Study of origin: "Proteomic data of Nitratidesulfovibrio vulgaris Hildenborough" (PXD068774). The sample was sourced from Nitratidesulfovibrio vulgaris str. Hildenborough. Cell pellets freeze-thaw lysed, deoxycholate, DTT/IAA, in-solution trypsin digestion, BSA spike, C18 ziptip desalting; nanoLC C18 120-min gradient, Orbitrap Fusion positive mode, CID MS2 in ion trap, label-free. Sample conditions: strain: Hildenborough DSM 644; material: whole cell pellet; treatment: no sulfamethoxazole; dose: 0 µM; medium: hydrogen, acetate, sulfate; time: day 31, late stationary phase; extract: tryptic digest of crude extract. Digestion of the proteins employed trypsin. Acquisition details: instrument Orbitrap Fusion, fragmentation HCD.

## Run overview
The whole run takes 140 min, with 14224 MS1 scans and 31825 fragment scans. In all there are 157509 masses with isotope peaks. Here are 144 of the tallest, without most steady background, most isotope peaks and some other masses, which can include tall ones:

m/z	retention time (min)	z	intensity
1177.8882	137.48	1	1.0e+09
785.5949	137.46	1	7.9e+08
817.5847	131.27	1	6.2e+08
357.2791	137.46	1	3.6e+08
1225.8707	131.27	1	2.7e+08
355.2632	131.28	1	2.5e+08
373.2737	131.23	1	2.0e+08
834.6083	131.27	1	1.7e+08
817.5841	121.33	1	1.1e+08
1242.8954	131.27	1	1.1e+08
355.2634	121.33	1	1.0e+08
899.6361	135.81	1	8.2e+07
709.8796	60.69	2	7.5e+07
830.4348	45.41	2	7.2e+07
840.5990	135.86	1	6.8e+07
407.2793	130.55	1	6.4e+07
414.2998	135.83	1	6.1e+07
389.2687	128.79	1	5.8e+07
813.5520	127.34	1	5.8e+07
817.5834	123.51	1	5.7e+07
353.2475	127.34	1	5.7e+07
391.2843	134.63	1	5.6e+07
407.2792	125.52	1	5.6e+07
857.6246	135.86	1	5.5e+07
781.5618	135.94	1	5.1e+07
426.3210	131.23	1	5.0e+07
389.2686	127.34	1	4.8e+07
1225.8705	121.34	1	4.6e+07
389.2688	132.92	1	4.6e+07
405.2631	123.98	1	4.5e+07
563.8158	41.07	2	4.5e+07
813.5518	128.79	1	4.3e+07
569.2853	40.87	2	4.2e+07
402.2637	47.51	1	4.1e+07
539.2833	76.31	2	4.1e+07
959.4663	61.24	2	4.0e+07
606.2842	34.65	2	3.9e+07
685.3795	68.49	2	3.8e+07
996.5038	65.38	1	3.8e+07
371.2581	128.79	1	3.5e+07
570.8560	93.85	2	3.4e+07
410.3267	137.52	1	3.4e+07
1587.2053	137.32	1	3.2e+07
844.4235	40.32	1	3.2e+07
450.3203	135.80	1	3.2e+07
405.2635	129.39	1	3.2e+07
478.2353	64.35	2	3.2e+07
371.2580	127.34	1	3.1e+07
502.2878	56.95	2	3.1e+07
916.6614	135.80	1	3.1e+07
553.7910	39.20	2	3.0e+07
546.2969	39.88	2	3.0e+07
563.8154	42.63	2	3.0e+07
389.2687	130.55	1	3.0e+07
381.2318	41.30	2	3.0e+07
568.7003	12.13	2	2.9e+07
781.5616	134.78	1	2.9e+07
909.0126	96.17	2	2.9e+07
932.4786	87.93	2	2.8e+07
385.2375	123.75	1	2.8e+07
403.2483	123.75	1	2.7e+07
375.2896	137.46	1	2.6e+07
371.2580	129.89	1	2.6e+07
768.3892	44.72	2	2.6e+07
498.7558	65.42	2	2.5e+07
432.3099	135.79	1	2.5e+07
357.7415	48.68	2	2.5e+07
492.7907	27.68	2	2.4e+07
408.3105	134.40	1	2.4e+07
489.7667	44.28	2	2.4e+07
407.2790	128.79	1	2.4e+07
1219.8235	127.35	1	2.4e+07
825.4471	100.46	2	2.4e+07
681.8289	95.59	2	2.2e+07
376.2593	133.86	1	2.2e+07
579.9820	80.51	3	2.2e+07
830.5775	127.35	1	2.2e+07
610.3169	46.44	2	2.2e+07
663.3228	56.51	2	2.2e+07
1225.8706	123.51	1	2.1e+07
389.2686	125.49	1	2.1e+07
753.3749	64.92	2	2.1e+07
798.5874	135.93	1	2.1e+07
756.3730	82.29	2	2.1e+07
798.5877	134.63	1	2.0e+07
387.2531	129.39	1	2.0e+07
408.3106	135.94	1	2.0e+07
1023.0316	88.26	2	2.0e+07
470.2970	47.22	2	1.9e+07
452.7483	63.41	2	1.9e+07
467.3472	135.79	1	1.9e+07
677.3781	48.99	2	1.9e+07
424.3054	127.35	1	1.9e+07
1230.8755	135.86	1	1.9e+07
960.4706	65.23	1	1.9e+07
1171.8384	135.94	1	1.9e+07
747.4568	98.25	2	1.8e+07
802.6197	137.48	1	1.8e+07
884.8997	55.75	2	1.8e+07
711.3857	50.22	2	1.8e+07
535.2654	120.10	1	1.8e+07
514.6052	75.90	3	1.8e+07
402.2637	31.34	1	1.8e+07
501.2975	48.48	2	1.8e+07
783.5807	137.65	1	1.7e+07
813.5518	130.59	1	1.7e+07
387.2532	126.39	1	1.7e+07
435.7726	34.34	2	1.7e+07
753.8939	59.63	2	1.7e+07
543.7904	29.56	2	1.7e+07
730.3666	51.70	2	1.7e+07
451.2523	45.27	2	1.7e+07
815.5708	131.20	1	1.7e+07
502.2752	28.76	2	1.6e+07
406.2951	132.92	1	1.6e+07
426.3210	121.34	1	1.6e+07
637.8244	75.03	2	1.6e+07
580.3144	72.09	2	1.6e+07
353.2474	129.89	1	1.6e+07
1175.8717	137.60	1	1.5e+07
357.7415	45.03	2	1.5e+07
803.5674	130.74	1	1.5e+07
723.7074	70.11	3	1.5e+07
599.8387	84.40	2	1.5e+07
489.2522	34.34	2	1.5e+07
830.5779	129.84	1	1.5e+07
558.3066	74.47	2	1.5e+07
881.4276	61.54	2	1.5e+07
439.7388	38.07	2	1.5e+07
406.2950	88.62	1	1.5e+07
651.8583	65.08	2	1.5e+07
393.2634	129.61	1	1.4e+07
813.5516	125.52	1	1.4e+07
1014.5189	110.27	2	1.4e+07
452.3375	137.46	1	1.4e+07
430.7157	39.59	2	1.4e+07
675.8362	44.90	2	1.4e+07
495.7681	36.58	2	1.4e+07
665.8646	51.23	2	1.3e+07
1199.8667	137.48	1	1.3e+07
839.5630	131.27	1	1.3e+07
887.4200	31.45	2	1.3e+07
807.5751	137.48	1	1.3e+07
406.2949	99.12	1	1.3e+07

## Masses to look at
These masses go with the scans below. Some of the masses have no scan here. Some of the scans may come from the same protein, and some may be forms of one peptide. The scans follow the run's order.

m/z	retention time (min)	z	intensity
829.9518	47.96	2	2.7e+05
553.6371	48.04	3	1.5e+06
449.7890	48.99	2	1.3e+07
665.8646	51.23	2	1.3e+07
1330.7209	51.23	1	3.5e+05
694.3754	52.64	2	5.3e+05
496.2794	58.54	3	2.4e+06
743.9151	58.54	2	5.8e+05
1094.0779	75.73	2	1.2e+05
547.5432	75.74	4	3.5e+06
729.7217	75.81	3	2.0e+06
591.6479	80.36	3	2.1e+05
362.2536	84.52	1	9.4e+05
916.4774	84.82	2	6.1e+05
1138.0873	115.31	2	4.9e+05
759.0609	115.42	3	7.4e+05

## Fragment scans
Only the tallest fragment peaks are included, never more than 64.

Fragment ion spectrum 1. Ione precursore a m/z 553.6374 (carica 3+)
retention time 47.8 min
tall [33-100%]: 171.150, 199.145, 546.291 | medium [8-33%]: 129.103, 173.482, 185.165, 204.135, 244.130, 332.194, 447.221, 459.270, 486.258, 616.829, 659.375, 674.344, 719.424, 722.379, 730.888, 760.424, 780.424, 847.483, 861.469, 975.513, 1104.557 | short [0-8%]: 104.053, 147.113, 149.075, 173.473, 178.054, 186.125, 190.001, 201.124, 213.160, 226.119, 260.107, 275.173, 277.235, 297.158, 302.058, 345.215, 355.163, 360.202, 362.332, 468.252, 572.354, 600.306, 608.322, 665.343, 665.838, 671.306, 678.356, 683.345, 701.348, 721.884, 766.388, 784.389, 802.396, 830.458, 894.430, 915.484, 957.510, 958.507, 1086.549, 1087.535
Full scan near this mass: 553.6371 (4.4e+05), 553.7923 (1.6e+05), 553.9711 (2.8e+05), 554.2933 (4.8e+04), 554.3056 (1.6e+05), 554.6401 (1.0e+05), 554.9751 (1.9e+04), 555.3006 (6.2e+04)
What each peak is: 171.150 (a2), 546.291 (y6), 199.145 (b2), 332.194 (y4), 447.221 (y5), 129.103 (y1-H2O), 730.888 (y14²⁺), 659.375 (y7), 975.513 (y10), 674.344 (y13²⁺), 1104.557 (y11), 204.135 (y2), 760.424 (y8), 616.829 (y12²⁺), 185.165 (internal-VI-CO), 244.130 (internal-DK), 861.469 (y9), 722.379 (y14-NH3²⁺), 486.258 (internal-IDKE), 780.424 (y15²⁺), 721.884 (y14-H2O²⁺), 147.113 (y1), 608.322 (y12-NH3²⁺), 1086.549 (y11-H2O), 275.173 (y3), 213.160 (internal-VI), 957.510 (y10-H2O), 665.343 (y13-H2O²⁺), 1087.535 (y11-NH3), 186.125 (y2-H2O)
What it could be:
* VVIDKENTTIVDGAGK (99%)
Protein: Chaperonin GroEL (groEL, Q72AL6)

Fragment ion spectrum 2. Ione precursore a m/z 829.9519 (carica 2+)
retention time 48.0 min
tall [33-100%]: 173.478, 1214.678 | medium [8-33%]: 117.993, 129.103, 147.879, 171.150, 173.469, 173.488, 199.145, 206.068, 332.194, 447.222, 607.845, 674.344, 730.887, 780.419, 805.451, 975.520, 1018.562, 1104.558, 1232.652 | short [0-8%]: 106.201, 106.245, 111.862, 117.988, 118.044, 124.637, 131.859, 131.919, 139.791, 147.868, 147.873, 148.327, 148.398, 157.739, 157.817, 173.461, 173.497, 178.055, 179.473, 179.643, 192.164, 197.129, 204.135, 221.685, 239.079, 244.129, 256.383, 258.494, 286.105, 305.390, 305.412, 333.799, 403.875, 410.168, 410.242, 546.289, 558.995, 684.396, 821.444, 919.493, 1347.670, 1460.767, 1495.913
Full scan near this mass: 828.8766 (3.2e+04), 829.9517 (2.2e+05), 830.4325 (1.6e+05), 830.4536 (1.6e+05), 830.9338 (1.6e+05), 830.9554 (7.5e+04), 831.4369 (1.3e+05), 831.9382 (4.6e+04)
Same neutral mass as scan 1, at another charge and at about the same time. Recurring here: that scan's y4, y5, y6, y10, y11, y13²⁺, y14²⁺ and y15²⁺.
What each peak is: 199.145 (b2), 332.194 (y4), 730.887 (y14²⁺), 171.150 (a2), 975.520 (y10), 447.222 (y5), 1104.558 (y11), 129.103 (y1-H2O), 674.344 (y13²⁺), 1232.652 (y12), 780.419 (y15²⁺), 546.289 (y6), 684.396 (b6), 204.135 (y2), 1460.767 (y14), 1347.670 (y13), 821.444 (prec-NH3²⁺)
What it could be:
* VVIDKENTTIVDGAGK (99%)
Protein: Chaperonin GroEL (groEL, Q72AL6)
Looks chimeric with: AASTDPVVNPSYITPK/2 at m/z 830.43, with 805.451 (y7), 919.493 (y8), 1018.562 (y9), 1214.678 (y11)

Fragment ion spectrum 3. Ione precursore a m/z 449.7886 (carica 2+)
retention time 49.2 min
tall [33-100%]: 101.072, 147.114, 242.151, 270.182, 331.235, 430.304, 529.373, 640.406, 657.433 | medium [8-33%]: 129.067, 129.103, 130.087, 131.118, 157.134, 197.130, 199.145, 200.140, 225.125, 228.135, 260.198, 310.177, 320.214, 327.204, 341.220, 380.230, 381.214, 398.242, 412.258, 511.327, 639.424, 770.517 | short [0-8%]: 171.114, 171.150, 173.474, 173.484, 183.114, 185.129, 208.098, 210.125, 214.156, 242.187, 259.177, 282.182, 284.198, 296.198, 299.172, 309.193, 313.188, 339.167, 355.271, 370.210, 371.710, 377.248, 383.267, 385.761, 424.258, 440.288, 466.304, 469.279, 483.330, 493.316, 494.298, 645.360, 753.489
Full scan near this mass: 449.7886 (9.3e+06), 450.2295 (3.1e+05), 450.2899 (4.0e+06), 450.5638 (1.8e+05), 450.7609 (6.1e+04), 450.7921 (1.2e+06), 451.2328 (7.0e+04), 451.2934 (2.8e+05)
What each peak is: 529.373 (y5), 657.433 (y6), 242.151 (b3), 640.406 (y6-NH3), 331.235 (y3), 430.304 (y4), 147.114 (y1), 101.072 (a2), 270.182 (internal-VVA), 260.198 (y2), 770.517 (y7), 398.242 (internal-QVVA), 129.067 (b2), 130.087 (y1-NH3), 157.134 (internal-AL-CO), 129.103 (y1-H2O), 228.135 (internal-QV), 327.204 (internal-QVV), 341.220 (internal-LQV), 412.258 (internal-ALQV), 199.145 (internal-VV), 200.140 (internal-QV-CO), 313.188 (internal-ALQ), 383.267 (internal-VVAI), 185.129 (internal-AL), 385.761 (y7²⁺), 242.187 (y2-H2O), 370.210 (b4), 377.248 (y7-NH3²⁺), 171.114 (internal-VA), 440.288 (internal-LQVV), 469.279 (b5), 284.198 (internal-VAI), 214.156 (a3), 171.150 (internal-VV-CO), 753.489 (y7-NH3)
What it could be:
* GALQVVAIK (99%)
Protein: Chaperonin GroEL (groEL, Q72AL6)

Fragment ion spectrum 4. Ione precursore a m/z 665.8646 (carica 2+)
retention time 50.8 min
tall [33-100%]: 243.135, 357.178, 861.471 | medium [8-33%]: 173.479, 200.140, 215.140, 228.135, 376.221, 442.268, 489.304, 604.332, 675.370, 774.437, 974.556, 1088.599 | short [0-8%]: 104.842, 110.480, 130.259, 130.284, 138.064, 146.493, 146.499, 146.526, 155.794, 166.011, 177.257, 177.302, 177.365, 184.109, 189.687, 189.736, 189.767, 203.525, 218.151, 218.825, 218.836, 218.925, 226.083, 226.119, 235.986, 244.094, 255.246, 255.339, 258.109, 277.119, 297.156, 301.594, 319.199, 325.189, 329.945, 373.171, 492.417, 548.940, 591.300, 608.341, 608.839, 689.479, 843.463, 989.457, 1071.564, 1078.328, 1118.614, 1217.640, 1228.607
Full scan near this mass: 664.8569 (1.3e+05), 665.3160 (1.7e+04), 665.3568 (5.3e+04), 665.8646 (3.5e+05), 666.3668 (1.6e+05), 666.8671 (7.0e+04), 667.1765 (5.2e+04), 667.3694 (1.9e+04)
What each peak is: 861.471 (y9), 357.178 (b3), 243.135 (b2), 200.140 (y2-H2O), 675.370 (y7), 1088.599 (y11), 774.437 (y8), 215.140 (a2), 489.304 (y5), 974.556 (y10), 604.332 (y6), 376.221 (y4), 228.135 (internal-NI), 244.094 (internal-EN), 319.199 (y3), 843.463 (y9-H2O), 1217.640 (y12), 226.083 (internal-EN-H2O), 218.151 (y2), 373.171 (internal-SVAD), 1071.564 (y11-NH3)
What it could be:
* LENISVADLGTAK (99%)
Protein: Chaperonin GroEL (groEL, Q72AL6)

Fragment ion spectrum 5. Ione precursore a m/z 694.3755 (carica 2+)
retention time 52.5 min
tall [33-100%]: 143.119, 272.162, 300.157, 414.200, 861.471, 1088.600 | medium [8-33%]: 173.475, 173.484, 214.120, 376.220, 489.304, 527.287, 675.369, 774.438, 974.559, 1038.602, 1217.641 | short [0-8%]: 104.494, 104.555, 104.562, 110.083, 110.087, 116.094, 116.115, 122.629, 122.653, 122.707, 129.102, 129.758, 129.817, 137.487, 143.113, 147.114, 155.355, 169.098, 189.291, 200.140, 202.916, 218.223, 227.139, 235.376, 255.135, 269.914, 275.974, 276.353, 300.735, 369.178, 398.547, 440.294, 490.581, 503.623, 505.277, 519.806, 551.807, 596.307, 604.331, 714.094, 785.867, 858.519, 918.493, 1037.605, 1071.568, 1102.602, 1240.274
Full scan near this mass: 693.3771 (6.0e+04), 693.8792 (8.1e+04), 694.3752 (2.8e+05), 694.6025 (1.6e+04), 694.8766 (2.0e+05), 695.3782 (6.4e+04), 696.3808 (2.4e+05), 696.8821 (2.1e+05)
Compared with scan 4, the neutral mass is about 57.02 Da heavier. Shared peaks include scan 4's y5, y6, y7, y8, y9, y10, y11 and y12. Shifted by that mass: that scan's b2 to 300.157, b3 to 414.200.
What each peak is: 143.119 (a1), 861.471 (y9), 1088.600 (y11), 272.162 (a2), 414.200 (b3), 300.157 (b2), 675.369 (y7), 489.304 (y5), 974.559 (y10), 774.438 (y8), 376.220 (y4), 1217.641 (y12), 527.287 (b4), 200.140 (y2-H2O), 604.331 (y6), 1071.568 (y11-NH3), 596.307 (b5-H2O), 147.114 (y1), 129.102 (y1-H2O)
What it could be:
* (+57.02)-LENISVADLGTAK (85%)
* other (15%)
Protein: Chaperonin GroEL (groEL, Q72AL6)

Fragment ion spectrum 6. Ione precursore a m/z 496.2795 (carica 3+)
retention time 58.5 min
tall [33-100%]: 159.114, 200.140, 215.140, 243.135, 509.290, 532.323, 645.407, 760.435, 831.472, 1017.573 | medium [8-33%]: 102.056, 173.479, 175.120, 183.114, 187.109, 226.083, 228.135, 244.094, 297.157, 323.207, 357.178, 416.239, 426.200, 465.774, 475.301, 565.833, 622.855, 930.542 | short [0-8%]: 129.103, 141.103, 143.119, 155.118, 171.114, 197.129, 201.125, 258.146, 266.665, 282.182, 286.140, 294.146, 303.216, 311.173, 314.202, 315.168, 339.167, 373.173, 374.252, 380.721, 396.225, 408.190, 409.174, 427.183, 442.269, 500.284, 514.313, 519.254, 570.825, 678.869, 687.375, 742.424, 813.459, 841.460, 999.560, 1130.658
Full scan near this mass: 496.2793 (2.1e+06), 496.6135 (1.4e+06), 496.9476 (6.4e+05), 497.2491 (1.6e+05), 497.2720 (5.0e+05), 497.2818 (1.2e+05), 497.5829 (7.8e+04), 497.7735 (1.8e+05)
Compared with scan 4, the neutral mass is about 156.10 Da heavier. Recurring here: that scan's b2 and b3. Moved by the same mass: that scan's y2 to 374.252 (y3 here), y3 to 475.301 (y4 here), y4 to 532.323 (y5 here), y5 to 645.407 (y6 here), y6 to 760.435 (y7 here).
What each peak is: 831.472 (y8), 1017.573 (y10), 215.140 (a2), 532.323 (y5), 200.140 (internal-AK), 645.407 (y6), 243.135 (b2), 760.435 (y7), 509.290 (y10²⁺), 159.114 (internal-SV-CO), 930.542 (y9), 357.178 (b3), 228.135 (internal-NI), 416.239 (y8²⁺), 187.109 (internal-SV), 244.094 (internal-EN), 175.120 (y1), 323.207 (y6²⁺), 297.157 (internal-NIS-H2O), 465.774 (y9²⁺), 183.114 (internal-IS-H2O), 475.301 (y4), 226.083 (internal-EN-H2O), 622.855 (y12²⁺), 565.833 (y11²⁺), 102.056 (immonium E), 813.459 (y8-H2O), 374.252 (y3), 315.168 (internal-NIS), 373.173 (internal-SVAD), 201.125 (internal-IS), 339.167 (b3-H2O), 687.375 (y13²⁺), 380.721 (y7²⁺), 999.560 (y10-H2O), 286.140 (internal-VAD), 258.146 (internal-SVA), 314.202 (y6-H2O²⁺), 303.216 (y2), 1130.658 (y11), 742.424 (y7-H2O), 678.869 (y13-NH3²⁺), 171.114 (internal-VA), 266.665 (y5²⁺), 514.313 (y5-H2O), 500.284 (y10-H2O²⁺), 143.119 (internal-VA-CO)
What it could be:
* LENISVADLGTAKR (99%)
Protein: Chaperonin GroEL (groEL, Q72AL6)

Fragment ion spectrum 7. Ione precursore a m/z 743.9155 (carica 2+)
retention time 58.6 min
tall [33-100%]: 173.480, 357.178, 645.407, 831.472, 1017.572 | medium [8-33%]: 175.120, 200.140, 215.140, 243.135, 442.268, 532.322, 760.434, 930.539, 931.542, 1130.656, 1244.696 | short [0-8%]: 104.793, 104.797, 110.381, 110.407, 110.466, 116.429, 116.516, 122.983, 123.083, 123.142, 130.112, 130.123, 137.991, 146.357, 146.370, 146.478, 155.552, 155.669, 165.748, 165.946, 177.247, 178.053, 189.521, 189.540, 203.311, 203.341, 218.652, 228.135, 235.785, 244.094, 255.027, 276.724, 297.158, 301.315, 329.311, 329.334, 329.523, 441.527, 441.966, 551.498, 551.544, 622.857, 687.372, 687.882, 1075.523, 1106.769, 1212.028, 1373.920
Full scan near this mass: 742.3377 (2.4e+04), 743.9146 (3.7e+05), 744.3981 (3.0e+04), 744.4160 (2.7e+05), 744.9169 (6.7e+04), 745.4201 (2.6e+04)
The same neutral mass as scan 6, in a different charge state and at about the same time. Recurring here: scan 6's y6, y7, y8, y9, y10, y11, y12²⁺ and y13²⁺.
What each peak is: 1017.572 (y10), 831.472 (y8), 357.178 (b3), 645.407 (y6), 243.135 (b2), 931.542 (y9 M+1), 200.140 (internal-AK), 930.539 (y9), 760.434 (y7), 215.140 (a2), 532.322 (y5), 1130.656 (y11), 1244.696 (y12), 175.120 (y1), 228.135 (internal-NI), 687.372 (y13²⁺), 622.857 (y12²⁺), 244.094 (internal-EN)
What it could be:
* LENISVADLGTAKR (99%)
Protein: Chaperonin GroEL (groEL, Q72AL6)

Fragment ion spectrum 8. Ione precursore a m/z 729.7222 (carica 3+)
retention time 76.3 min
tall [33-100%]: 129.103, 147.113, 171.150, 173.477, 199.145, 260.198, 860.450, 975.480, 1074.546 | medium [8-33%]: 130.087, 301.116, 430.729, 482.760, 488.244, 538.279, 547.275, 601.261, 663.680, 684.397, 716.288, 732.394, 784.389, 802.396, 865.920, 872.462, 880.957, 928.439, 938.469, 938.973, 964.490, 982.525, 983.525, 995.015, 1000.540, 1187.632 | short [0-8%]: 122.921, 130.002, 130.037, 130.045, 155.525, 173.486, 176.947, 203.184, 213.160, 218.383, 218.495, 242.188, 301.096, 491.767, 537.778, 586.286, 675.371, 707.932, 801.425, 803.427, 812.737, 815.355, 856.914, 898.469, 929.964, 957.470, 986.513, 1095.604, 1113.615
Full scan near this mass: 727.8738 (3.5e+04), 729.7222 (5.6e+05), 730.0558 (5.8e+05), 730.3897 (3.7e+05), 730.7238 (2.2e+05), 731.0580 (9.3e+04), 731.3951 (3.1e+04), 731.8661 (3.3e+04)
Compared with scan 1, this peptide measures about 528.25 Da heavier. Shared peaks include scan 1's b2 and y1. Moved by the same mass: that scan's y2 to 732.394 (y7 here), y3 to 803.427 (y8 here), y4 to 860.450 (y9 here), y5 to 975.480 (y10 here), y6 to 1074.546 (y11 here).
What each peak is: 260.198 (y2), 171.150 (a2), 199.145 (b2), 975.480 (y10), 860.450 (y9), 147.113 (y1), 129.103 (y1-H2O), 1074.546 (y11), 732.394 (y7), 995.015 (y19²⁺), 1000.540 (b9), 964.490 (b19²⁺), 938.973 (y18²⁺ M+1), 983.525 (b9-H2O M+1), 430.729 (y9²⁺), 982.525 (b9-H2O), 547.275 (y5), 1187.632 (y12), 938.469 (y18²⁺), 880.957 (y17²⁺), 130.087 (y1-NH3), 488.244 (y10²⁺), 301.116 (internal-DGAG), 663.680 (y19³⁺), 684.397 (b6), 537.778 (y11²⁺), 957.470 (y10-H2O), 803.427 (y8), 929.964 (y18-NH3²⁺), 1095.604 (b10-H2O), 242.188 (y2-H2O), 898.469 (b18-NH3²⁺), 1113.615 (b10), 491.767 (b9-H2O²⁺), 675.371 (y6), 213.160 (internal-VI)
What it could be:
* VVIDKENTTIVDGAGKGDDIK (99%)
Protein: Chaperonin GroEL (groEL, Q72AL6)

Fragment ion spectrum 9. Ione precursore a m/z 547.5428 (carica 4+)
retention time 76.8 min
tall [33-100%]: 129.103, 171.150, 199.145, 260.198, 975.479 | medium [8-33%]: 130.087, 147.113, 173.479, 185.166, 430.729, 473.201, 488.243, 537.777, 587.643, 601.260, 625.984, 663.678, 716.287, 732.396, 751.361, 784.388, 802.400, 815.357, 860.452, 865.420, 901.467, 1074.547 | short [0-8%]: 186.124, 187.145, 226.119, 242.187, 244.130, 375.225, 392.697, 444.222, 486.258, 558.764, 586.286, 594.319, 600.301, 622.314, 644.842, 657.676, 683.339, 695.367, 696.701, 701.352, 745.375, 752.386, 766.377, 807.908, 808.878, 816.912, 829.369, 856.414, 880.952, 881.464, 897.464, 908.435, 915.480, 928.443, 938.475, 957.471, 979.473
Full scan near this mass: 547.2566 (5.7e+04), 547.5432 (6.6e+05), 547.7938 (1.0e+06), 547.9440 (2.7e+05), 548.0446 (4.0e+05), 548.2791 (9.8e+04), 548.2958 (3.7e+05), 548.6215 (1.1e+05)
Same neutral mass as scan 8, at another charge and at about the same time. Recurring here: that scan's y9²⁺, y10, y10²⁺, y11, y11²⁺, y17²⁺, y18²⁺ and y19³⁺.
What each peak is: 171.150 (a2), 260.198 (y2), 129.103 (y1-H2O), 975.479 (y10), 199.145 (b2), 860.452 (y9), 147.113 (y1), 1074.547 (y11), 663.678 (y19³⁺), 732.396 (y7), 430.729 (y9²⁺), 587.643 (y17³⁺), 537.777 (y11²⁺), 130.087 (y1-NH3), 625.984 (y18³⁺), 488.243 (y10²⁺), 244.130 (internal-DK), 594.319 (y12²⁺), 938.475 (y18²⁺), 816.912 (y16²⁺), 752.386 (y15²⁺), 695.367 (y14²⁺), 486.258 (internal-IDKE), 644.842 (y13²⁺), 957.471 (y10-H2O), 242.187 (y2-H2O), 807.908 (y16-H2O²⁺), 375.225 (y3), 880.952 (y17²⁺), 696.701 (y20³⁺), 186.124 (internal-GK)
What it could be:
* VVIDKENTTIVDGAGKGDDIK (99%)
Protein: Chaperonin GroEL (groEL, Q72AL6)

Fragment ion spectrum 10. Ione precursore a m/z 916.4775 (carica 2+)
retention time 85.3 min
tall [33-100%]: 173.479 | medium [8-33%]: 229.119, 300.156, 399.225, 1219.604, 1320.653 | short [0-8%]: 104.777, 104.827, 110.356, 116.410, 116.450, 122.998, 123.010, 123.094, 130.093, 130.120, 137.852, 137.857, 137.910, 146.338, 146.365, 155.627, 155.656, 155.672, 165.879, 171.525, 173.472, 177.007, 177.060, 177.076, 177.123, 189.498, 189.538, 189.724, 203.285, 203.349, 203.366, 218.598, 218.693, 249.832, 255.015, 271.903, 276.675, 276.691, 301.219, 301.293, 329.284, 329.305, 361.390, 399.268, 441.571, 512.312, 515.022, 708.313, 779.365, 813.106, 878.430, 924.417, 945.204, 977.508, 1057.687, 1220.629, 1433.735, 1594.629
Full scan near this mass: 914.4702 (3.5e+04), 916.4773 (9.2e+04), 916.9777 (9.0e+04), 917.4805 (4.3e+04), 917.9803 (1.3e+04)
What each peak is: 300.156 (b3), 1219.604 (y12), 399.225 (b4), 229.119 (b2), 1320.653 (y13), 512.312 (b5), 977.508 (y9), 779.365 (y7), 878.430 (y8), 1433.735 (y14)
What it could be:
* DIAVLTGGQVVSEDMGIK (90%)
Protein: Chaperonin GroEL (groEL, Q72AL6)

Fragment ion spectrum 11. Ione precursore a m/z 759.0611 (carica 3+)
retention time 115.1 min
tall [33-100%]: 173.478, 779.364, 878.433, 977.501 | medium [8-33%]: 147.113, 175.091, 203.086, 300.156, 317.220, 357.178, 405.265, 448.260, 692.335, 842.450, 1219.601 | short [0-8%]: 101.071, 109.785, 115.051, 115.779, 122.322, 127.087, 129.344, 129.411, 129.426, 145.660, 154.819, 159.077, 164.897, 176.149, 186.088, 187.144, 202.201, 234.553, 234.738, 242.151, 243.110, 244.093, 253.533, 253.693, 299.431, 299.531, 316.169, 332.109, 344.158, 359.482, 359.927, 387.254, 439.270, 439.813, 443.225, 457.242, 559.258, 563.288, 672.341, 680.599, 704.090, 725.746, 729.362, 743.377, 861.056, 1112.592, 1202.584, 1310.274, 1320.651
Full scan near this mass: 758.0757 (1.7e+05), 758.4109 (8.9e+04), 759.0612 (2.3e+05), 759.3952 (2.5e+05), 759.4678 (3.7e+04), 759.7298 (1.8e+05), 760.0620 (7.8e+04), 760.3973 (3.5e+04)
Against scan 10, the neutral mass is about 443.22 Da heavier. Recurring here: scan 10's y7, y8, y9, y12 and y13. Shifted by that mass: that scan's b2 to 672.341 (b6 here), b3 to 743.377 (b7 here), b4 to 842.450 (b8 here).
What each peak is: 878.433 (y8), 779.364 (y7), 977.501 (y9), 448.260 (y4), 842.450 (b8), 357.178 (internal-LQD), 203.086 (b2), 175.091 (a2), 1219.601 (y12), 147.113 (y1), 692.335 (y6), 300.156 (internal-DIA), 317.220 (y3), 186.088 (internal-GQ), 344.158 (internal-TGGQ), 563.288 (y5), 1320.651 (y13), 559.258 (b5), 244.093 (internal-QD), 159.077 (internal-TG), 743.377 (b7), 332.109 (internal-SED), 101.071 (immonium Q), 243.110 (internal-GGQ), 242.151 (internal-LQ), 316.169 (b3), 672.341 (b6), 1202.584 (y12-NH3), 115.051 (internal-GG)
What it could be:
* AMLQDIAVLTGGQVVSEDMGIK (99%)
Protein: Chaperonin GroEL (groEL, Q72AL6)

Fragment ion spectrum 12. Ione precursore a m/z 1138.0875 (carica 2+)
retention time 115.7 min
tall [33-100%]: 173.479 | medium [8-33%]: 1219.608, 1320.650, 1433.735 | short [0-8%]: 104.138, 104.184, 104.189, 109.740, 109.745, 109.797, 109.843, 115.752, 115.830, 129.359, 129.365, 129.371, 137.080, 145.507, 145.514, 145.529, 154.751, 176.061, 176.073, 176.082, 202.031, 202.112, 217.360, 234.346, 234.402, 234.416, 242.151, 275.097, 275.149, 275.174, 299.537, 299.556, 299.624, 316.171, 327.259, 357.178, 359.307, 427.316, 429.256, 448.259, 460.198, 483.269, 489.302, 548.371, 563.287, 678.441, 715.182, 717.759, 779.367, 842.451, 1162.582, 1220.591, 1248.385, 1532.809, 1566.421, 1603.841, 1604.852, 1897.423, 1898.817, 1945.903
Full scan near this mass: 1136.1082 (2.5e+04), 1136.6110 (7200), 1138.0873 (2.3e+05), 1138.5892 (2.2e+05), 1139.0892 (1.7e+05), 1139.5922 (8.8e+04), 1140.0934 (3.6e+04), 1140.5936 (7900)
Same neutral mass as scan 11, at another charge. Recurring here: that scan's b3, b8, y4, y5, y7, y12 and y13.
What each peak is: 1320.650 (y13), 1219.608 (y12), 1433.735 (y14), 779.367 (y7), 357.178 (internal-LQD), 316.171 (b3), 1604.852 (y16 M+1), 563.287 (y5), 1603.841 (y16), 1532.809 (y15), 1162.582 (y11), 842.451 (b8), 448.259 (y4)
What it could be:
* AMLQDIAVLTGGQVVSEDMGIK (90%)
Protein: Chaperonin GroEL (groEL, Q72AL6)

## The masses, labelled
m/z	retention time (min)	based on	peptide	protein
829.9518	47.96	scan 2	VVIDKENTTIVDGAGK	groEL
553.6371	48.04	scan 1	VVIDKENTTIVDGAGK	groEL
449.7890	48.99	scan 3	GALQVVAIK	groEL
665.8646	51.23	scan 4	LENISVADLGTAK	groEL
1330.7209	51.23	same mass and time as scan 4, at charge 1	LENISVADLGTAK	groEL
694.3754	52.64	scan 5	(+57.02)-LENISVADLGTAK	groEL
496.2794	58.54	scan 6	LENISVADLGTAKR	groEL
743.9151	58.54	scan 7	LENISVADLGTAKR	groEL
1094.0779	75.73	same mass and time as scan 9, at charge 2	VVIDKENTTIVDGAGKGDDIK	groEL
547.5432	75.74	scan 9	VVIDKENTTIVDGAGKGDDIK	groEL
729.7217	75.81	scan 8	VVIDKENTTIVDGAGKGDDIK	groEL
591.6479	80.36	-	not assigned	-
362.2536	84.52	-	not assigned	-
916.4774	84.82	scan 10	DIAVLTGGQVVSEDMGIK	groEL
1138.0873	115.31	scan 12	AMLQDIAVLTGGQVVSEDMGIK	groEL
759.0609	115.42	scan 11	AMLQDIAVLTGGQVVSEDMGIK	groEL

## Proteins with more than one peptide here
- Scans 1, 2, 3, 4, 5, 6, 7, 8, 9, 10, 11 and 12: 7 peptides of Chaperonin GroEL (groEL, Q72AL6). These scans cover residues 269-277 and 287-343 of its 547 residues.